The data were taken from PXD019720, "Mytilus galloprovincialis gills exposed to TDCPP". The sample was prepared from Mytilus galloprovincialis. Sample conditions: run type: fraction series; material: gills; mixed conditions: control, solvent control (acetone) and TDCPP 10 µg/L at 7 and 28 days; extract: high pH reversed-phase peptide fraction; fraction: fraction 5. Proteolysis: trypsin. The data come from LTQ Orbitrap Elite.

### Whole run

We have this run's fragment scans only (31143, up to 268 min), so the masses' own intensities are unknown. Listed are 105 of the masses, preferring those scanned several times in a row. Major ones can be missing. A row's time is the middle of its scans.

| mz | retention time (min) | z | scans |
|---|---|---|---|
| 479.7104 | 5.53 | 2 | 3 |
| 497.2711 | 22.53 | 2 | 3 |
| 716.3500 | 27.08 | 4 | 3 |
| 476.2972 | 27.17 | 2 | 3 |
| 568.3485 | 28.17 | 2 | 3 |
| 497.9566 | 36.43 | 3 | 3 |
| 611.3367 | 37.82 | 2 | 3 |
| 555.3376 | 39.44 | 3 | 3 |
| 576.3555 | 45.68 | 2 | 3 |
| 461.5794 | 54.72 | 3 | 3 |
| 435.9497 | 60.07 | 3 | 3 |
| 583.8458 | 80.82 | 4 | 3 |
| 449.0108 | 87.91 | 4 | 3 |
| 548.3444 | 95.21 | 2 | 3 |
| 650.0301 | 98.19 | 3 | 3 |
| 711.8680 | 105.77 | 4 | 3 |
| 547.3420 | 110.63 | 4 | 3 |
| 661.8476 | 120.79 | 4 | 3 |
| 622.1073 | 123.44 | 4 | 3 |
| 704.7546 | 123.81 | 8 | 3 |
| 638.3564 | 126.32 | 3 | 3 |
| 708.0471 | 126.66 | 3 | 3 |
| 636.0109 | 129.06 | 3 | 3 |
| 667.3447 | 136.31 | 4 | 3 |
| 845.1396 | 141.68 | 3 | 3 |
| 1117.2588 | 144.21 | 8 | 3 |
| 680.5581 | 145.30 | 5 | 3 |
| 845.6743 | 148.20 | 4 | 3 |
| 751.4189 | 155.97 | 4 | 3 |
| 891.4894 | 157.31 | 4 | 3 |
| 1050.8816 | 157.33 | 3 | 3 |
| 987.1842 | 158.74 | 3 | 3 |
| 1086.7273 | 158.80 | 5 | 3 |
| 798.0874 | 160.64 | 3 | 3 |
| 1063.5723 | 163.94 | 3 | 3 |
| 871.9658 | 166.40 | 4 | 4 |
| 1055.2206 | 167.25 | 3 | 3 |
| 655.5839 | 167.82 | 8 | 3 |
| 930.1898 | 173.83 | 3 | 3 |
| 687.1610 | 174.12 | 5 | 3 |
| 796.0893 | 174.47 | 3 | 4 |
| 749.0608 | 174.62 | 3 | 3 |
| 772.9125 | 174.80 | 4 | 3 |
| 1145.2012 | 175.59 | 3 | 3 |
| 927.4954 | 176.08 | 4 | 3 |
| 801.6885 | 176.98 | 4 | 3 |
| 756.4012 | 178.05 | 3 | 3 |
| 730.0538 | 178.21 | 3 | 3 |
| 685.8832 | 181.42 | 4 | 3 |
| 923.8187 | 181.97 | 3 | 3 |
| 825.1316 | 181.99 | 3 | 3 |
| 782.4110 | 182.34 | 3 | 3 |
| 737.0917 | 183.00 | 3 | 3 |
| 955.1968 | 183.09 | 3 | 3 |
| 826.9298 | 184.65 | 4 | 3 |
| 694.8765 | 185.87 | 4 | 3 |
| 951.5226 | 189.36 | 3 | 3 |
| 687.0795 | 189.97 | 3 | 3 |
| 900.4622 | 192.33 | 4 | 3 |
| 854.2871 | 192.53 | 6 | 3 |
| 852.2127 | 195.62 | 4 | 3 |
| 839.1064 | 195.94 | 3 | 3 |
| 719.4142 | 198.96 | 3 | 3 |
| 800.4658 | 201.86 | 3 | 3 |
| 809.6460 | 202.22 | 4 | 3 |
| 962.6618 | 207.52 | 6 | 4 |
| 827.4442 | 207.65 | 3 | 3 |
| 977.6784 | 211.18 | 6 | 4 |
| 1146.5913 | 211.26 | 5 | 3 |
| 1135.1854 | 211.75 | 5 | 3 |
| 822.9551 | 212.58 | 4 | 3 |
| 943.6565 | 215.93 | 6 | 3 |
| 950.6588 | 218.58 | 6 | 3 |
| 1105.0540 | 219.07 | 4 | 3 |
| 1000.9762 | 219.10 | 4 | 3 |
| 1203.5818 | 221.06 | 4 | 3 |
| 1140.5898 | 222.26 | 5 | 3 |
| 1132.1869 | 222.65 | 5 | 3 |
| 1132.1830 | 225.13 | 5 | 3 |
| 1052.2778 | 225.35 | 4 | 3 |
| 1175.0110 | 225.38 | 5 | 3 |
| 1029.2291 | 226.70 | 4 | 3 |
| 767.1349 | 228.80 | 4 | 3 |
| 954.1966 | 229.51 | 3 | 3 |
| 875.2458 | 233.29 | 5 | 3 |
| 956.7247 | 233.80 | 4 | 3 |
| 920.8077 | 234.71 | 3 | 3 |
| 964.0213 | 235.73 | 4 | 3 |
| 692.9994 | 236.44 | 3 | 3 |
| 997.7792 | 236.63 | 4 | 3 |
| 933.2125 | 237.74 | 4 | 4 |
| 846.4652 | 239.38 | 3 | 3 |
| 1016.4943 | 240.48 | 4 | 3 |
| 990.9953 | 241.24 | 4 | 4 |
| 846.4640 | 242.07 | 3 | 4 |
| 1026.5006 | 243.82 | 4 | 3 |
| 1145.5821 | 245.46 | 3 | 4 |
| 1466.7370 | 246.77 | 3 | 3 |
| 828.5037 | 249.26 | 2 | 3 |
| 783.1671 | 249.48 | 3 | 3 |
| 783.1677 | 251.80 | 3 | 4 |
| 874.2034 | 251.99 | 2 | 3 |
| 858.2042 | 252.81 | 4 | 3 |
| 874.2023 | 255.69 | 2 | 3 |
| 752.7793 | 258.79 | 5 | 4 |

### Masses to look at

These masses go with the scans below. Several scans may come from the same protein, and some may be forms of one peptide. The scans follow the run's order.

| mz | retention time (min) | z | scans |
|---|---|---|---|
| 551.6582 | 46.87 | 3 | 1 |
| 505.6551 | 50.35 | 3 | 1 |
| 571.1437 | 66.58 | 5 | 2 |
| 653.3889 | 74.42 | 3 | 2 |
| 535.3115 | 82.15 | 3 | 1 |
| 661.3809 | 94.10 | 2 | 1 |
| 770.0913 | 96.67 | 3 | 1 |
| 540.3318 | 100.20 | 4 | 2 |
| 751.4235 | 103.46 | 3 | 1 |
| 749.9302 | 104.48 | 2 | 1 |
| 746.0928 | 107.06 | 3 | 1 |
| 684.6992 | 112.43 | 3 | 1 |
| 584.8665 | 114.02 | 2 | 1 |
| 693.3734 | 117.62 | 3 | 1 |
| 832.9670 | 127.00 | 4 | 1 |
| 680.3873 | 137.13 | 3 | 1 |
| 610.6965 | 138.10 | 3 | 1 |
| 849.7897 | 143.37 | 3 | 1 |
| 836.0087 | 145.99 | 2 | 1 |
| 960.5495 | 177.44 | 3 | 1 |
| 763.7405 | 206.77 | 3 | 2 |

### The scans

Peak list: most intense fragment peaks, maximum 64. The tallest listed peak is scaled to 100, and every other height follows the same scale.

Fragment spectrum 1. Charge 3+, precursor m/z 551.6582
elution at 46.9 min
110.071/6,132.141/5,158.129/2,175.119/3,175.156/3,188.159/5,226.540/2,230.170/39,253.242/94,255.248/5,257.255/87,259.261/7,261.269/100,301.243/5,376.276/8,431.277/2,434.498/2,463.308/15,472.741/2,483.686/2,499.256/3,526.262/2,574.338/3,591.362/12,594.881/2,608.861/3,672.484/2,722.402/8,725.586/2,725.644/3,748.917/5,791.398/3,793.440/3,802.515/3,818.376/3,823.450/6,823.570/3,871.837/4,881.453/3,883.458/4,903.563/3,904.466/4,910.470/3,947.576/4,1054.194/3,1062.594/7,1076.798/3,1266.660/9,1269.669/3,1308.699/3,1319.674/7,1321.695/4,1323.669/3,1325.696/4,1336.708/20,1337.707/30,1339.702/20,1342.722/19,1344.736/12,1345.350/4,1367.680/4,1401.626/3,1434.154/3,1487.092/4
Explained peaks:
ion	m/z
cleaved tag	230.17
y2	463.31
y3	591.36
y4	722.40
y1	376.28
b6	1062.59
y5	823.45
y3-NH3	574.34
Call: (+229.16)-GK(+229.16)GETMQSK(+229.16)
Probability correct: 0.90
Protein: Eukaryotic translation initiation factor 3 subunit G (MGAL_10B086930, A0A8B6FYC3)

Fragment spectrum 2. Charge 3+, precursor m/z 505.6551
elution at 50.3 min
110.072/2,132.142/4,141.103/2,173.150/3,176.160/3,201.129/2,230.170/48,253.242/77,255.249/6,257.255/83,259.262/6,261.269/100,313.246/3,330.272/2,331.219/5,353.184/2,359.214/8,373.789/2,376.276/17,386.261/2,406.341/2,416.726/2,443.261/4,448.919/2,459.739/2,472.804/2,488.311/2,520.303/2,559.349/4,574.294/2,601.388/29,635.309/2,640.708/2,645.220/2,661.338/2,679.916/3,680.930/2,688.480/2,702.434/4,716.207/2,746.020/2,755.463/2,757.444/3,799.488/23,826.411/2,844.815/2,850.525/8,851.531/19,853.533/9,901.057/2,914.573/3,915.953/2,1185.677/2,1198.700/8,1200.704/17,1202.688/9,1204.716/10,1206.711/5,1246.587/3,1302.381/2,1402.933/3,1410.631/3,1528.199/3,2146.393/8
Explained peaks:
ion	m/z
cleaved tag	230.17
y3	601.39
y5	799.49
y1	376.28
b1	359.21
a1	331.22
y4	702.43
b4	914.57
a2	688.48
Call: (+229.16)-EK(+229.16)PTPQK(+229.16)
Probability correct: 0.85
Protein: Protein DEK (MGAL_10B037649, A0A8B6DCF7)

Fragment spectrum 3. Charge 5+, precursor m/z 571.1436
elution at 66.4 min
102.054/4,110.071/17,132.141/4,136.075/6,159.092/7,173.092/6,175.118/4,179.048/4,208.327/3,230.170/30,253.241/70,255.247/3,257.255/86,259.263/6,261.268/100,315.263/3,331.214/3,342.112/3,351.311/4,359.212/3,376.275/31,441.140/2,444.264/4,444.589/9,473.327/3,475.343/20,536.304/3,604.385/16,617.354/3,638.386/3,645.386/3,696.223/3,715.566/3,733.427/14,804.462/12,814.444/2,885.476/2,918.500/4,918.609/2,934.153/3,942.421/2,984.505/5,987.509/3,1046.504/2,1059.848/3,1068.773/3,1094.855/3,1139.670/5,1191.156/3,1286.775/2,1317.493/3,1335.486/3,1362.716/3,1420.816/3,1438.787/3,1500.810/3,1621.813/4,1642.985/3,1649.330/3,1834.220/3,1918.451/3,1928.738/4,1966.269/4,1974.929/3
Explained peaks:
ion	m/z
y1	376.28
cleaved tag	230.17
y2	475.34
y3	604.39
y4	733.43
y5	804.46
imm Y	136.08
y6	918.50
imm E	102.05
b1	359.21
a1	331.21
y7²⁺	638.39
Call: (+229.16)-EK(+229.16)K(+229.16)PYQDK(+229.16)NAEEVK(+229.16)
Probability correct: 0.99
Protein: High mobility group protein B1 (MGAL_10B052836, A0A8B6BX65)

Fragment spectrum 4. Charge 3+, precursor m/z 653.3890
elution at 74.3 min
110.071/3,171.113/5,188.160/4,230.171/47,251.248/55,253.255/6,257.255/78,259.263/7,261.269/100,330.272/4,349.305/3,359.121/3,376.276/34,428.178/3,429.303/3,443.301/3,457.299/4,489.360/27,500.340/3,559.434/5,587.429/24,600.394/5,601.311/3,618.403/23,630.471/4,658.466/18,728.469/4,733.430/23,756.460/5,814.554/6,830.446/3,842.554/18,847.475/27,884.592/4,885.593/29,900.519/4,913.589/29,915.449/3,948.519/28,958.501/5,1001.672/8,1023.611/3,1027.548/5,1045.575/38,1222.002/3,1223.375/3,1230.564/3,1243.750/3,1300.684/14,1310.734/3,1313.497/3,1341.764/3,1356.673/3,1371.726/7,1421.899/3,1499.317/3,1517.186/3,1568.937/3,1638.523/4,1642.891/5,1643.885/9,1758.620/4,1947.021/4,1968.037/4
Explained peaks:
ion	m/z
cleaved tag	230.17
y7	1045.58
y1	376.28
a5	885.59
b5	913.59
y6	948.52
y2	489.36
y5	847.48
b1	587.43
y3	618.40
y4	733.43
b2	658.47
b4	842.55
y11	1371.73
a4	814.55
y3-H2O	600.39
a1	559.43
a2	630.47
b5²⁺	457.30
y5-NH3	830.45
internal PTND	428.18
internal NDE	359.12
Call: (+229.16)-K(+229.16)APSAPTNDELK(+229.16)
Probability correct: 0.99
Protein: Protein DEK (MGAL_10B037649, A0A8B6DCF7)

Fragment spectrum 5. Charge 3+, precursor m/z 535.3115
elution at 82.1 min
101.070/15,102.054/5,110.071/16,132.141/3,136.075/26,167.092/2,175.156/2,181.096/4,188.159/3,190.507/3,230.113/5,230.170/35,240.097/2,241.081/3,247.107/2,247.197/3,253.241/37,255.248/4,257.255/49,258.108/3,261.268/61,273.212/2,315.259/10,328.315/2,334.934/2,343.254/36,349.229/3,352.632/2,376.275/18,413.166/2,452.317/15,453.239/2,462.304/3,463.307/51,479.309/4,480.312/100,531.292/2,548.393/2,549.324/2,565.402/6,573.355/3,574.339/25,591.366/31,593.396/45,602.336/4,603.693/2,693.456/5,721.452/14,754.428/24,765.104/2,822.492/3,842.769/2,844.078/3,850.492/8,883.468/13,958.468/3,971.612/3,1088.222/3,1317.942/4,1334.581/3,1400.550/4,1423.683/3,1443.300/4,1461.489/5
Explained peaks:
ion	m/z
b2	480.31
y2	463.31
b3	593.40
b1	343.25
cleaved tag	230.17
y3	591.37
imm Y	136.08
y3-NH3	574.34
y4	754.43
y1	376.28
imm H	110.07
a2	452.32
imm Q	101.07
b4	721.45
y5	883.47
a1	315.26
b5	850.49
a3	565.40
a4	693.46
internal QE-CO	230.11
imm E	102.05
b2-H2O	462.30
internal QE	258.11
y3-H2O	573.36
internal QE-H2O	240.10
Call: (+229.16)-LHLQEYQSK(+229.16)
Probability correct: 0.99
Protein: Succinyl-CoA synthetase beta subunit (MGAL_10B005932, A0A8B6D7Z7)

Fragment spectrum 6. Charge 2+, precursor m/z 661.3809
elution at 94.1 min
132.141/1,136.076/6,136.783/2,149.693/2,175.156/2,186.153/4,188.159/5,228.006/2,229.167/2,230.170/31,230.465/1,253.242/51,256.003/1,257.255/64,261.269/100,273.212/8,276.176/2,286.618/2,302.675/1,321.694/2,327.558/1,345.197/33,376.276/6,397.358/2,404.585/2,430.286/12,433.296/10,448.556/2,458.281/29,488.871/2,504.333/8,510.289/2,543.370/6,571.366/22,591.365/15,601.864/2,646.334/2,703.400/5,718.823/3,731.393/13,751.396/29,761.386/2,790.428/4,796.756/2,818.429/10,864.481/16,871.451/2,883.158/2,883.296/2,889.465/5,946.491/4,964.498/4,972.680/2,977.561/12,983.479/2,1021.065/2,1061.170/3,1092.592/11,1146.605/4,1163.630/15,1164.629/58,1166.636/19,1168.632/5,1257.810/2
Explained peaks:
ion	m/z
b1	345.20
cleaved tag	230.17
b2	458.28
y5	751.40
b3	571.37
y6	864.48
y4	591.37
b4	731.39
y7	977.56
a2	430.29
b5	818.43
y2	433.30
y3	504.33
y1	376.28
a3	543.37
b6	889.47
a4	703.40
b7	946.49
a5	790.43
b6-H2O	871.45
Call: (+229.16)-DLIC(+57.02)SAGK(+229.16)
Probability correct: 0.99
Protein: High mobility group protein B1 (MGAL_10B052836, A0A8B6BX65)

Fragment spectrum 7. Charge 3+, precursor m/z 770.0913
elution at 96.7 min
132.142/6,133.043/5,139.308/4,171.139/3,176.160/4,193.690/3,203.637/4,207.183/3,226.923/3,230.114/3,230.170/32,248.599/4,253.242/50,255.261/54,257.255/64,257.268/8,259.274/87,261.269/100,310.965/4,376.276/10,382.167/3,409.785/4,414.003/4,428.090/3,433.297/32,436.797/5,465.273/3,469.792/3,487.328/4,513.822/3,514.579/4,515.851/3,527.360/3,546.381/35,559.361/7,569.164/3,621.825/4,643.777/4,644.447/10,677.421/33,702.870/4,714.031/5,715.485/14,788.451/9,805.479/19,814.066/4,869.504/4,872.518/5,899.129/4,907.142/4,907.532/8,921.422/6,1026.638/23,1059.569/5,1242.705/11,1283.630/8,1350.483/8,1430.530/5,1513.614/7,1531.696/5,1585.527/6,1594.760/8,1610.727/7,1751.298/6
Explained peaks:
ion	m/z
y3	546.38
y4	677.42
y2	433.30
cleaved tag	230.17
b6	1026.64
y5	805.48
b3	715.49
b8	1242.71
b2	644.45
y1	376.28
y5-NH3	788.45
imm C(cam)	133.04
b6²⁺	513.82
Call: (+229.16)-GK(+229.16)APVDSEC(+57.02)TQMLGK(+229.16)
Probability correct: 0.99
Protein: Poly [ADP-ribose] polymerase (MGAL_10B064142, A0A8B6HEG2)

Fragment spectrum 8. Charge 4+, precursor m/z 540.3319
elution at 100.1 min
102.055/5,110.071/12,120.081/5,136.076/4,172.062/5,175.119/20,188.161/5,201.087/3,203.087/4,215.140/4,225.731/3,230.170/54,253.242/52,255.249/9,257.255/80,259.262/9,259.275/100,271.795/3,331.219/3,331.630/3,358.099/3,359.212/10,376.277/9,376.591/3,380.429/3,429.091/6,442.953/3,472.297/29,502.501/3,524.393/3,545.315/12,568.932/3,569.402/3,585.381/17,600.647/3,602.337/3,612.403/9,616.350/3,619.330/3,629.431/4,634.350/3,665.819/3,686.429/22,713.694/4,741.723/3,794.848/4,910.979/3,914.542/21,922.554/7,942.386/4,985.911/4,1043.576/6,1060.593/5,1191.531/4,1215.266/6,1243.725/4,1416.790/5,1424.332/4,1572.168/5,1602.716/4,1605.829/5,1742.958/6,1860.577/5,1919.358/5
Explained peaks:
ion	m/z
cleaved tag	230.17
b2	472.30
b4	686.43
b6	914.54
y1	175.12
b3	585.38
b1	359.21
y3-NH3	612.40
b7	1043.58
imm E	102.06
y3	629.43
a1	331.22
internal EK(+229.16)E	616.35
internal DEK(+229.16)	602.34
Call: (+229.16)-ELLTLDEK(+229.16)EPK(+229.16)R
Probability correct: 0.99
Protein: Small ribosomal subunit protein uS4 (MGAL_10B044863, A0A8B6H5I1)

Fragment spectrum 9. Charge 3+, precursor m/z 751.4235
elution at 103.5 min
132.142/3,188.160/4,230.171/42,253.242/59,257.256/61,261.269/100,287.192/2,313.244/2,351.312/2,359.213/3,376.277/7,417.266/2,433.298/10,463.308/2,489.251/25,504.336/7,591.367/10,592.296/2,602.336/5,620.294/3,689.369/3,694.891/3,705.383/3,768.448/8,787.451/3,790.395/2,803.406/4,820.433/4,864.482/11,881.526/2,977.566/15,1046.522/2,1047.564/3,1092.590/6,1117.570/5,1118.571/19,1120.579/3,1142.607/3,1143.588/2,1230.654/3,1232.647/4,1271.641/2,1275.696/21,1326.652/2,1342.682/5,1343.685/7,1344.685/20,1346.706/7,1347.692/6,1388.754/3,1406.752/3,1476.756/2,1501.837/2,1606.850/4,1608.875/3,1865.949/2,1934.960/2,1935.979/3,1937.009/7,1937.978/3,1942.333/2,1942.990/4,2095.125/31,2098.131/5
Against scan 6, the neutral mass is about 930.50 Da heavier. Recurring here: scan 6's y1, y2, y3, y4, y6 and y7. Shifted by that mass: scan 6's b1 to 1275.70 (b8 here).
Explained peaks:
ion	m/z
cleaved tag	230.17
b3	489.25
b8	1275.70
y7	977.57
y6	864.48
y4	591.37
y2	433.30
y1	376.28
y3	504.34
y8	1092.59
b4	602.34
b6	803.41
b5	689.37
b9²⁺	694.89
b1	287.19
Call: (+229.16)-GSDISNK(+229.16)DLIC(+57.02)SAGK(+229.16)
Probability correct: 0.99
Protein: High mobility group protein B1 (MGAL_10B052836, A0A8B6BX65)

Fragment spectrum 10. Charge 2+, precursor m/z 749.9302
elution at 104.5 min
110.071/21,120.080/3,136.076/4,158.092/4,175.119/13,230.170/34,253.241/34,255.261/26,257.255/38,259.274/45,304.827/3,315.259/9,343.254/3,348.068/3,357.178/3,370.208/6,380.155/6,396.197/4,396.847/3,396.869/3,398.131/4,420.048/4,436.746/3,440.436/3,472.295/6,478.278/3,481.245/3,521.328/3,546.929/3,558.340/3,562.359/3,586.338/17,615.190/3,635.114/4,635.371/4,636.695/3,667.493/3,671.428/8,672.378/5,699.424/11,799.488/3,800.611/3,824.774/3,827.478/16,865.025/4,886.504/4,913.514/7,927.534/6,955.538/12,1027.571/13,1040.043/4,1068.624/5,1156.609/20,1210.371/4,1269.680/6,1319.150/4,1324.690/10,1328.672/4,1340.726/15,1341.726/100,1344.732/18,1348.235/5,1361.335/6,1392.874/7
Explained peaks:
ion	m/z
cleaved tag	230.17
y9	1156.61
b3	586.34
b5	827.48
y1	175.12
y8	1027.57
b6	955.54
b4	699.42
a1	315.26
a4	671.43
y7	913.51
b2	472.30
internal IQQ	370.21
y5	672.38
b7	1068.62
y1-NH3	158.09
internal ENI	357.18
a5	799.49
a3	558.34
b1	343.25
Call: (+229.16)-LENIQQLQQR
Probability correct: 0.99
Protein: Doublecortin domain-containing protein (MGAL_10B029054, A0A8B6DSZ8)

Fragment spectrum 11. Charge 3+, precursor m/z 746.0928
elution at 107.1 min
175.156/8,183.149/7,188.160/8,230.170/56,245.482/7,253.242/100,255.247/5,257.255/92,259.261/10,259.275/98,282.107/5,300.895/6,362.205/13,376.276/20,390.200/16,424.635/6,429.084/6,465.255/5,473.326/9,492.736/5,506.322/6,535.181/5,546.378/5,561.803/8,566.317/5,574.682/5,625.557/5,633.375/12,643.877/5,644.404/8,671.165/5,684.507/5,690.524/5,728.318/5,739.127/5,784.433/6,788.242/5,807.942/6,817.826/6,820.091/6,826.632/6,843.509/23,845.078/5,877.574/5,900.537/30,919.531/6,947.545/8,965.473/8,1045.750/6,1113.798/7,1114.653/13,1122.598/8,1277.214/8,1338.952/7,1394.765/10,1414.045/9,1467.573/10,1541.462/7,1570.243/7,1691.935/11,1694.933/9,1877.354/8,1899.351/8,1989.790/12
Explained peaks:
ion	m/z
cleaved tag	230.17
y6	900.54
y5	843.51
y1	376.28
b1	390.20
y8	1114.65
a1	362.21
y3	633.38
b5	1122.60
b5²⁺	561.80
Call: (+229.16)-C(+57.02)PYK(+229.16)DTLGPIQEK(+229.16)
Probability correct: 0.99
Protein: Eukaryotic translation initiation factor 3 subunit G (MGAL_10B086930, A0A8B6FYC3)

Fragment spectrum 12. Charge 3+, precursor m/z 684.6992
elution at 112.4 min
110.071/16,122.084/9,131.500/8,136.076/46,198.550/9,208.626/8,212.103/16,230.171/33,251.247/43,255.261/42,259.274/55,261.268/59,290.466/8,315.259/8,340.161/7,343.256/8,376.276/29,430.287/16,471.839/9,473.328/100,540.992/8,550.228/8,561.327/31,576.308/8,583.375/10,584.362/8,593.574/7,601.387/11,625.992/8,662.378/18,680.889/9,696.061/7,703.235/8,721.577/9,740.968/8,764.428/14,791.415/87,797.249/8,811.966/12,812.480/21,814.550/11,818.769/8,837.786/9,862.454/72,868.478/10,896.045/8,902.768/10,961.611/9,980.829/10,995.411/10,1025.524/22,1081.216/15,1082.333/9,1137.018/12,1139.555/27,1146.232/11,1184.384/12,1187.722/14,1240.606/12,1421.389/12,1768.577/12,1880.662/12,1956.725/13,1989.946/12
Explained peaks:
ion	m/z
y2	473.33
b5	791.42
b6	862.45
imm Y	136.08
cleaved tag	230.17
b3	561.33
y1	376.28
b8	1139.56
b7	1025.52
y5	812.48
b4	662.38
internal PN	212.10
b2	430.29
b9	1240.61
y3	601.39
y3-H2O	583.38
a1	315.26
y3-NH3	584.36
b1	343.26
internal PNQ	340.16
Call: (+229.16)-LSMTEAYNTPNQPK(+229.16)
Probability correct: 0.99
Protein: Protein DEK (MGAL_10B037649, A0A8B6DCF7)

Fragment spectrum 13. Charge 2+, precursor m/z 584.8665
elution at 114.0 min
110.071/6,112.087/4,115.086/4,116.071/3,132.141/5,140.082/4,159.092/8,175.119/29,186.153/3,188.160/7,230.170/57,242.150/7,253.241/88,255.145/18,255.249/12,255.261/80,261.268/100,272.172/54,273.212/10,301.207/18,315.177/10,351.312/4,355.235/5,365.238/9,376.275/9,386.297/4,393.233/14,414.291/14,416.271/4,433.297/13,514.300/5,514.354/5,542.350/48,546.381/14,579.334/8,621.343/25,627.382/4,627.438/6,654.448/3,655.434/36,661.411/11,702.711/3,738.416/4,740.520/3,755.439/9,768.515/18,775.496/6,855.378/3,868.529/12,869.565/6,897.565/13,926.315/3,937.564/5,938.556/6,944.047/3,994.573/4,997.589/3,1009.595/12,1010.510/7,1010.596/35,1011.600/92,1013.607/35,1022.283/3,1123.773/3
Explained peaks:
ion	m/z
cleaved tag	230.17
y2	272.17
b3	542.35
b4	655.43
y1	175.12
b1	301.21
y2-NH3	255.15
b5	768.52
b2	414.29
b6	897.57
y7	868.53
a1	273.21
y6	755.44
a6	869.57
a4	627.44
a3	514.35
internal IQI	355.24
y4	514.30
imm R-NH3	112.09
a2	386.30
y6-NH3	738.42
y5	627.38
a5	740.52
Call: (+229.16)-AIQILEPR
Probability correct: 0.99
Protein: DUF4476 domain-containing protein (MGAL_10B066560, A0A8B6H7A5)

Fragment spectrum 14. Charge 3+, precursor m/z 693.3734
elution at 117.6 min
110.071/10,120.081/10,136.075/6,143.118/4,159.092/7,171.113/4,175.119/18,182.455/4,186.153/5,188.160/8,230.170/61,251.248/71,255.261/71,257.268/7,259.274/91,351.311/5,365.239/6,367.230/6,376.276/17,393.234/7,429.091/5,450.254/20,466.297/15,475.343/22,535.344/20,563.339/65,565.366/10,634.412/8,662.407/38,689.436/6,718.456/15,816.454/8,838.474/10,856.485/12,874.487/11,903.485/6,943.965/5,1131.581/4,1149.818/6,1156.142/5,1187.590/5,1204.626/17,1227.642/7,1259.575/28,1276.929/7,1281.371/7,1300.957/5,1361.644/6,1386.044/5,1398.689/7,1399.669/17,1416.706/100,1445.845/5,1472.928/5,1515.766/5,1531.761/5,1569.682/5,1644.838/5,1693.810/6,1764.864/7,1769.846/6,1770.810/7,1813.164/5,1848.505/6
Explained peaks:
ion	m/z
y9	1416.71
b3	563.34
cleaved tag	230.17
b4	662.41
a3	535.34
b2	450.25
y1	175.12
y9-NH3	1399.67
y7	1204.63
y3	718.46
b6	874.49
y4-NH3	816.45
a4	634.41
b1	393.23
imm W	159.09
y9-H2O	1398.69
a1	365.24
imm Y	136.08
y7-NH3	1187.59
y10	1515.77
Call: (+229.16)-YGLVPDNEQDK(+229.16)WR
Probability correct: 0.99
Protein: Glutathione S-transferase (MGAL_10B047883, A0A8B6CJJ3)

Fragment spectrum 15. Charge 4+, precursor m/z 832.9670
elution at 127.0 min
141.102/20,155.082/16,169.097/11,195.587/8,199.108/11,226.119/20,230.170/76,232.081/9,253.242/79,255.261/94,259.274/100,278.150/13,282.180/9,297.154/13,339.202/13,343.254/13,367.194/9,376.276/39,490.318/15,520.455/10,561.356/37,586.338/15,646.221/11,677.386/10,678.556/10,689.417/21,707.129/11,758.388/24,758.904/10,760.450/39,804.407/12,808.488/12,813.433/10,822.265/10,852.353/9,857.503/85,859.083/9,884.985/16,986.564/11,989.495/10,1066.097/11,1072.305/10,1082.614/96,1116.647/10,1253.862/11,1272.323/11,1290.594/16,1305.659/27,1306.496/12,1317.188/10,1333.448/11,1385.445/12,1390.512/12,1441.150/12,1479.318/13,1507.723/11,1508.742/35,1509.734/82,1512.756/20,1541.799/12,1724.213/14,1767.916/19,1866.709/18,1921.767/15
Explained peaks:
ion	m/z
y9	1082.61
y6	857.50
cleaved tag	230.17
y5	760.45
y1	376.28
y3	561.36
b5	758.39
y4	689.42
internal PAG	226.12
y2	490.32
b3	586.34
internal PAQ	297.15
internal AIPG	339.20
b1	343.25
internal PTPA	367.19
internal PAI	282.18
Call: (+229.16)-LQDGDK(+229.16)PAGEAGAVPTPAIPGAPAQANK(+229.16)
Probability correct: 0.90
Protein: Eukaryotic translation initiation factor 3 subunit G (MGAL_10B086930, A0A8B6FYC3)

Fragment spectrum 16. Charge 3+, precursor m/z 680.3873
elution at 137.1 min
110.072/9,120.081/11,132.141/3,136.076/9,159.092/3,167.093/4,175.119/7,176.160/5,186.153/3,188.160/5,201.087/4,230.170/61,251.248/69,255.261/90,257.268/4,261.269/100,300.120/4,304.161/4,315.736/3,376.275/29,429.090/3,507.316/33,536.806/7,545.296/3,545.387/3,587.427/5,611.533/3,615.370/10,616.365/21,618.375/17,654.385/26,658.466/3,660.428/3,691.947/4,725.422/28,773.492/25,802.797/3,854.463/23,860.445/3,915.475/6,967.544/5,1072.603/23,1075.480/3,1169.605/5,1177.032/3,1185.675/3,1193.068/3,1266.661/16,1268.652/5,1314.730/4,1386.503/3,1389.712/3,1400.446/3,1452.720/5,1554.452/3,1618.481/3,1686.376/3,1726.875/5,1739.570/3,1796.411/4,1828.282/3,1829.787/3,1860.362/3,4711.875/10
Explained peaks:
ion	m/z
cleaved tag	230.17
y2	507.32
y1	376.28
y4	725.42
y3	654.39
b3	773.49
b6	1072.60
y5	854.46
y9	1266.66
imm F	120.08
b6²⁺	536.81
y8	1169.61
y11	1452.72
b1	587.43
y6	967.54
b8	1314.73
internal DPS	300.12
b2	658.47
Call: (+229.16)-K(+229.16)ADPSDIEAFMK(+229.16)
Probability correct: 0.99
Protein: phosphoenolpyruvate mutase (MGAL_10B037203, A0A8B6HP01)

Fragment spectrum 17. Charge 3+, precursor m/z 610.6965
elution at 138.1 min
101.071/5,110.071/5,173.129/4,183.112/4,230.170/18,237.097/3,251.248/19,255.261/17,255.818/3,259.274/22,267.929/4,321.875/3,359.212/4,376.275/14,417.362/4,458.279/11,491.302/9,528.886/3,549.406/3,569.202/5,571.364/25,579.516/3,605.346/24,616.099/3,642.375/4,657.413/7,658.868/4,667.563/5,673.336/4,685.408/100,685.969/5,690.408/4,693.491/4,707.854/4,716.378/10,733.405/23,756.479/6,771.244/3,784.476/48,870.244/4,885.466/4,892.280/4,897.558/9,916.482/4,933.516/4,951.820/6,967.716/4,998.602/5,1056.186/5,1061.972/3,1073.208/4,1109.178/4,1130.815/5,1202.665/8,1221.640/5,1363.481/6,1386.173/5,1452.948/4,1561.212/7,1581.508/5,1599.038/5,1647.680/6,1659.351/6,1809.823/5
Explained peaks:
ion	m/z
b4	685.41
b5	784.48
b3	571.36
y3	605.35
y4	733.41
cleaved tag	230.17
y1	376.28
b2	458.28
y4-NH3	716.38
y2	491.30
b6	897.56
a4	657.41
a5	756.48
b7	998.60
imm Q	101.07
y6	933.52
y6-NH3	916.48
b1	359.21
Call: (+229.16)-EVLNVITVQNDK(+229.16)
Probability correct: 0.99
Protein: DUF4476 domain-containing protein (MGAL_10B066560, A0A8B6H7A5)

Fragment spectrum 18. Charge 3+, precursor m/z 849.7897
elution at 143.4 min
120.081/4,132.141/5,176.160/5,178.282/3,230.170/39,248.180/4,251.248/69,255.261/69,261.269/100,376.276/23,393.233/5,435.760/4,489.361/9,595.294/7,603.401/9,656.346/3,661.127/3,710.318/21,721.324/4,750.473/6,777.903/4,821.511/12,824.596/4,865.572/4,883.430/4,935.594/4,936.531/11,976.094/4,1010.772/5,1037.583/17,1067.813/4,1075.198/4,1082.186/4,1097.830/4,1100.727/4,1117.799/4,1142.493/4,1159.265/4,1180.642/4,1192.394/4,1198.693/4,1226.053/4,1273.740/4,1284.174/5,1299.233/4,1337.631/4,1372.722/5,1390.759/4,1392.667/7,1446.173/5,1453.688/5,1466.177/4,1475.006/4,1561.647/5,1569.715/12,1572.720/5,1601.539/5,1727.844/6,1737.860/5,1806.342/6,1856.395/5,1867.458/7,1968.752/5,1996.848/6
Explained peaks:
ion	m/z
cleaved tag	230.17
y1	376.28
b4	710.32
y7	1037.58
y5	821.51
y6	936.53
y3	603.40
y2	489.36
b3	595.29
y4	750.47
b1	393.23
imm F	120.08
Call: (+229.16)-YSDDK(+229.16)NESITDAFNLK(+229.16)
Probability correct: 0.99
Protein: Poly [ADP-ribose] polymerase (MGAL_10B064142, A0A8B6HEG2)

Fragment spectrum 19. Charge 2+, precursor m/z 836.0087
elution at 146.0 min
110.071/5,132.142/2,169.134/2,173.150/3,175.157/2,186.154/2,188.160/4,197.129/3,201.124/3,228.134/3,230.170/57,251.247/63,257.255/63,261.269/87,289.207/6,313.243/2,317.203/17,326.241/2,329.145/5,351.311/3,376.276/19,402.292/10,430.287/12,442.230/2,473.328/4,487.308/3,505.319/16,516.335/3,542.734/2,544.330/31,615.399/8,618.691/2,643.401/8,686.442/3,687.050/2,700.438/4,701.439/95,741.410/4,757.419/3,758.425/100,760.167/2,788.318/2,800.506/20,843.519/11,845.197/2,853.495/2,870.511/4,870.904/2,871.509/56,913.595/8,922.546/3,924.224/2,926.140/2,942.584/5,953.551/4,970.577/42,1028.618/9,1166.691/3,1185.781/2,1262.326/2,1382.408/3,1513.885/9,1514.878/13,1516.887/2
Explained peaks:
ion	m/z
b5	758.43
y4	701.44
cleaved tag	230.17
b6	871.51
b7	970.58
b3	544.33
y5	800.51
y1	376.28
b1	317.20
y2	505.32
b2	430.29
a6	843.52
a2	402.29
y7	1028.62
y6	913.60
a4	615.40
b4	643.40
a1	289.21
internal NVD	329.15
a7	942.58
b7-NH3	953.55
internal VP	197.13
internal LN	228.13
b9	1166.69
y2-H2O	487.31
a3	516.34
b6-H2O	853.50
internal LNVD	442.23
internal VP-CO	169.13
Call: (+229.16)-SLNVDIVPVEK(+229.16)
Probability correct: 0.99
Protein: Poly [ADP-ribose] polymerase (MGAL_10B064142, A0A8B6HEG2)

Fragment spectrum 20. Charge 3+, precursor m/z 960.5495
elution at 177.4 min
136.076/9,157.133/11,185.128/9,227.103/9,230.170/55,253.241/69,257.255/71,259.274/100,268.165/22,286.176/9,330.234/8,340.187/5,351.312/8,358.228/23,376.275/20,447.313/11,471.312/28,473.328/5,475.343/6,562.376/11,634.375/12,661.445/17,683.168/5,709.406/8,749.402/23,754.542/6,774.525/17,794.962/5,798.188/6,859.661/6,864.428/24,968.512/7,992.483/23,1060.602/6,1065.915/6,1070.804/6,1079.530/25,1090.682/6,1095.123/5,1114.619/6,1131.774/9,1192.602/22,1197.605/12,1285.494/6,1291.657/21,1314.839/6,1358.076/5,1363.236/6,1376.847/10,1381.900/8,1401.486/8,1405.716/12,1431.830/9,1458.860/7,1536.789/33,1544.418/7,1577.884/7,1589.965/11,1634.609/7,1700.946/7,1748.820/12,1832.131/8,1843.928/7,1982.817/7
Explained peaks:
ion	m/z
cleaved tag	230.17
b2	471.31
b7	1079.53
b5	864.43
b4	749.40
b6	992.48
b1	358.23
b8	1192.60
internal VSV-H2O	268.17
b9	1291.66
y1	376.28
y4	661.45
y5	774.53
b10	1405.72
b3	634.38
y3	562.38
imm Y	136.08
internal VSV	286.18
y6	1131.77
a1	330.23
y2	475.34
y16-H2O²⁺	1114.62
Call: (+229.16)-QIYDDQSLVNVEDK(+229.16)IVSVK(+229.16)
Probability correct: 0.99
Protein: phosphoenolpyruvate mutase (MGAL_10B037203, A0A8B6HP01)

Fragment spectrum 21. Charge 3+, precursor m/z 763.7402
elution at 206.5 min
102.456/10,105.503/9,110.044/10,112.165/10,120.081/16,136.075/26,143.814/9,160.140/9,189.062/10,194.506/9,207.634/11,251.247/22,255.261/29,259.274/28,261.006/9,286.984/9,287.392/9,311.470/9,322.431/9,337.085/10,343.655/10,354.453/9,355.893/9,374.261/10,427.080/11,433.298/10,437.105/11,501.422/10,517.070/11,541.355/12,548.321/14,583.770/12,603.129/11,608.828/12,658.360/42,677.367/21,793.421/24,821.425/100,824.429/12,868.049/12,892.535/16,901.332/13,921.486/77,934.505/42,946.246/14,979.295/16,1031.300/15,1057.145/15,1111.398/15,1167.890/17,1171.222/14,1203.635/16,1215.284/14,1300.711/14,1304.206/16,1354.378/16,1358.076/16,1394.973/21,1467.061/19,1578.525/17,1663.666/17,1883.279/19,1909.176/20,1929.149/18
Explained peaks:
ion	m/z
b5	821.43
y6	921.49
b4	658.36
b6	934.51
imm Y	136.08
y4	677.37
imm F	120.08
b9-H2O	1203.64
y3	548.32
y5	824.43
y2	433.30
Call: (+229.16)-LGEEYILSSFPFEDGK(+229.16)
Probability correct: 0.99
Protein: DUF4476 domain-containing protein (MGAL_10B066560, A0A8B6H7A5)

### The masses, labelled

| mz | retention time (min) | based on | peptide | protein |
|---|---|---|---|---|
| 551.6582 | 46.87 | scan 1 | (+229.16)-GK(+229.16)GETMQSK(+229.16) | Eukaryotic translation initiation factor 3 subunit G (A0A8B6FYC3) |
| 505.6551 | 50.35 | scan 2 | (+229.16)-EK(+229.16)PTPQK(+229.16) | Protein DEK (A0A8B6DCF7) |
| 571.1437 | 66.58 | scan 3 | (+229.16)-EK(+229.16)K(+229.16)PYQDK(+229.16)NAEEVK(+229.16) | High mobility group protein B1 (A0A8B6BX65) |
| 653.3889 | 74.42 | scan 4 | (+229.16)-K(+229.16)APSAPTNDELK(+229.16) | Protein DEK (A0A8B6DCF7) |
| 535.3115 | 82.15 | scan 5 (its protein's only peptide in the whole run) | (+229.16)-LHLQEYQSK(+229.16) | Succinyl-CoA synthetase beta subunit (A0A8B6D7Z7) (rests on one peptide) |
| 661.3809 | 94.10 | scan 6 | (+229.16)-DLIC(+57.02)SAGK(+229.16) | High mobility group protein B1 (A0A8B6BX65) |
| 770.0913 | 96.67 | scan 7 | (+229.16)-GK(+229.16)APVDSEC(+57.02)TQMLGK(+229.16) | Poly [ADP-ribose] polymerase (A0A8B6HEG2) |
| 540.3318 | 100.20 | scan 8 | (+229.16)-ELLTLDEK(+229.16)EPK(+229.16)R | Small ribosomal subunit protein uS4 (A0A8B6H5I1) |
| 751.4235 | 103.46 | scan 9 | (+229.16)-GSDISNK(+229.16)DLIC(+57.02)SAGK(+229.16) | High mobility group protein B1 (A0A8B6BX65) |
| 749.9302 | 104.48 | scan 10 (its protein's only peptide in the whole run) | (+229.16)-LENIQQLQQR | Doublecortin domain-containing protein (A0A8B6DSZ8) (rests on one peptide) |
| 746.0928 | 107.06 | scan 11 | (+229.16)-C(+57.02)PYK(+229.16)DTLGPIQEK(+229.16) | Eukaryotic translation initiation factor 3 subunit G (A0A8B6FYC3) |
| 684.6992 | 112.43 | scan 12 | (+229.16)-LSMTEAYNTPNQPK(+229.16) | Protein DEK (A0A8B6DCF7) |
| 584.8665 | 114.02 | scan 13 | (+229.16)-AIQILEPR | DUF4476 domain-containing protein (A0A8B6H7A5) |
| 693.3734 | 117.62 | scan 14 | (+229.16)-YGLVPDNEQDK(+229.16)WR | Glutathione S-transferase (A0A8B6CJJ3) |
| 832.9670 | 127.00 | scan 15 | (+229.16)-LQDGDK(+229.16)PAGEAGAVPTPAIPGAPAQANK(+229.16) | Eukaryotic translation initiation factor 3 subunit G (A0A8B6FYC3) |
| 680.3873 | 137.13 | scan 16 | (+229.16)-K(+229.16)ADPSDIEAFMK(+229.16) | phosphoenolpyruvate mutase (A0A8B6HP01) |
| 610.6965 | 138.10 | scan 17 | (+229.16)-EVLNVITVQNDK(+229.16) | DUF4476 domain-containing protein (A0A8B6H7A5) |
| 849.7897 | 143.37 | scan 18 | (+229.16)-YSDDK(+229.16)NESITDAFNLK(+229.16) | Poly [ADP-ribose] polymerase (A0A8B6HEG2) |
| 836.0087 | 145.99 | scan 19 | (+229.16)-SLNVDIVPVEK(+229.16) | Poly [ADP-ribose] polymerase (A0A8B6HEG2) |
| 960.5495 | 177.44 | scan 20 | (+229.16)-QIYDDQSLVNVEDK(+229.16)IVSVK(+229.16) | phosphoenolpyruvate mutase (A0A8B6HP01) |
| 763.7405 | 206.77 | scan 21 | (+229.16)-LGEEYILSSFPFEDGK(+229.16) | DUF4476 domain-containing protein (A0A8B6H7A5) |

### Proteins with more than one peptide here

- Scans 1, 11 and 15: 3 peptides of Eukaryotic translation initiation factor 3 subunit G (MGAL_10B086930, A0A8B6FYC3). These scans cover residues 298-338 and 355-363 of its 450 residues.
- Scans 2, 4 and 12: 3 peptides of Protein DEK (MGAL_10B037649, A0A8B6DCF7). These scans cover residues 147-160, 384-390 and 413-424 of its 473 residues.
- Scans 3, 6 and 9: 3 peptides of High mobility group protein B1 (MGAL_10B052836, A0A8B6BX65). These scans cover residues 115-129 and 138-151 of its 206 residues.
- Scans 7, 18 and 19: 3 peptides of Poly [ADP-ribose] polymerase (MGAL_10B064142, A0A8B6HEG2). These scans cover residues 48-63, 251-265 and 523-533 of its 745 residues.
- Scans 13, 17 and 21: 3 peptides of DUF4476 domain-containing protein (MGAL_10B066560, A0A8B6H7A5). These scans cover residues 60-67, 78-89 and 107-122 of its 258 residues.
- Scans 16 and 20: 2 peptides of phosphoenolpyruvate mutase (MGAL_10B037203, A0A8B6HP01). These scans cover residues 227-238 and 289-307 of its 329 residues.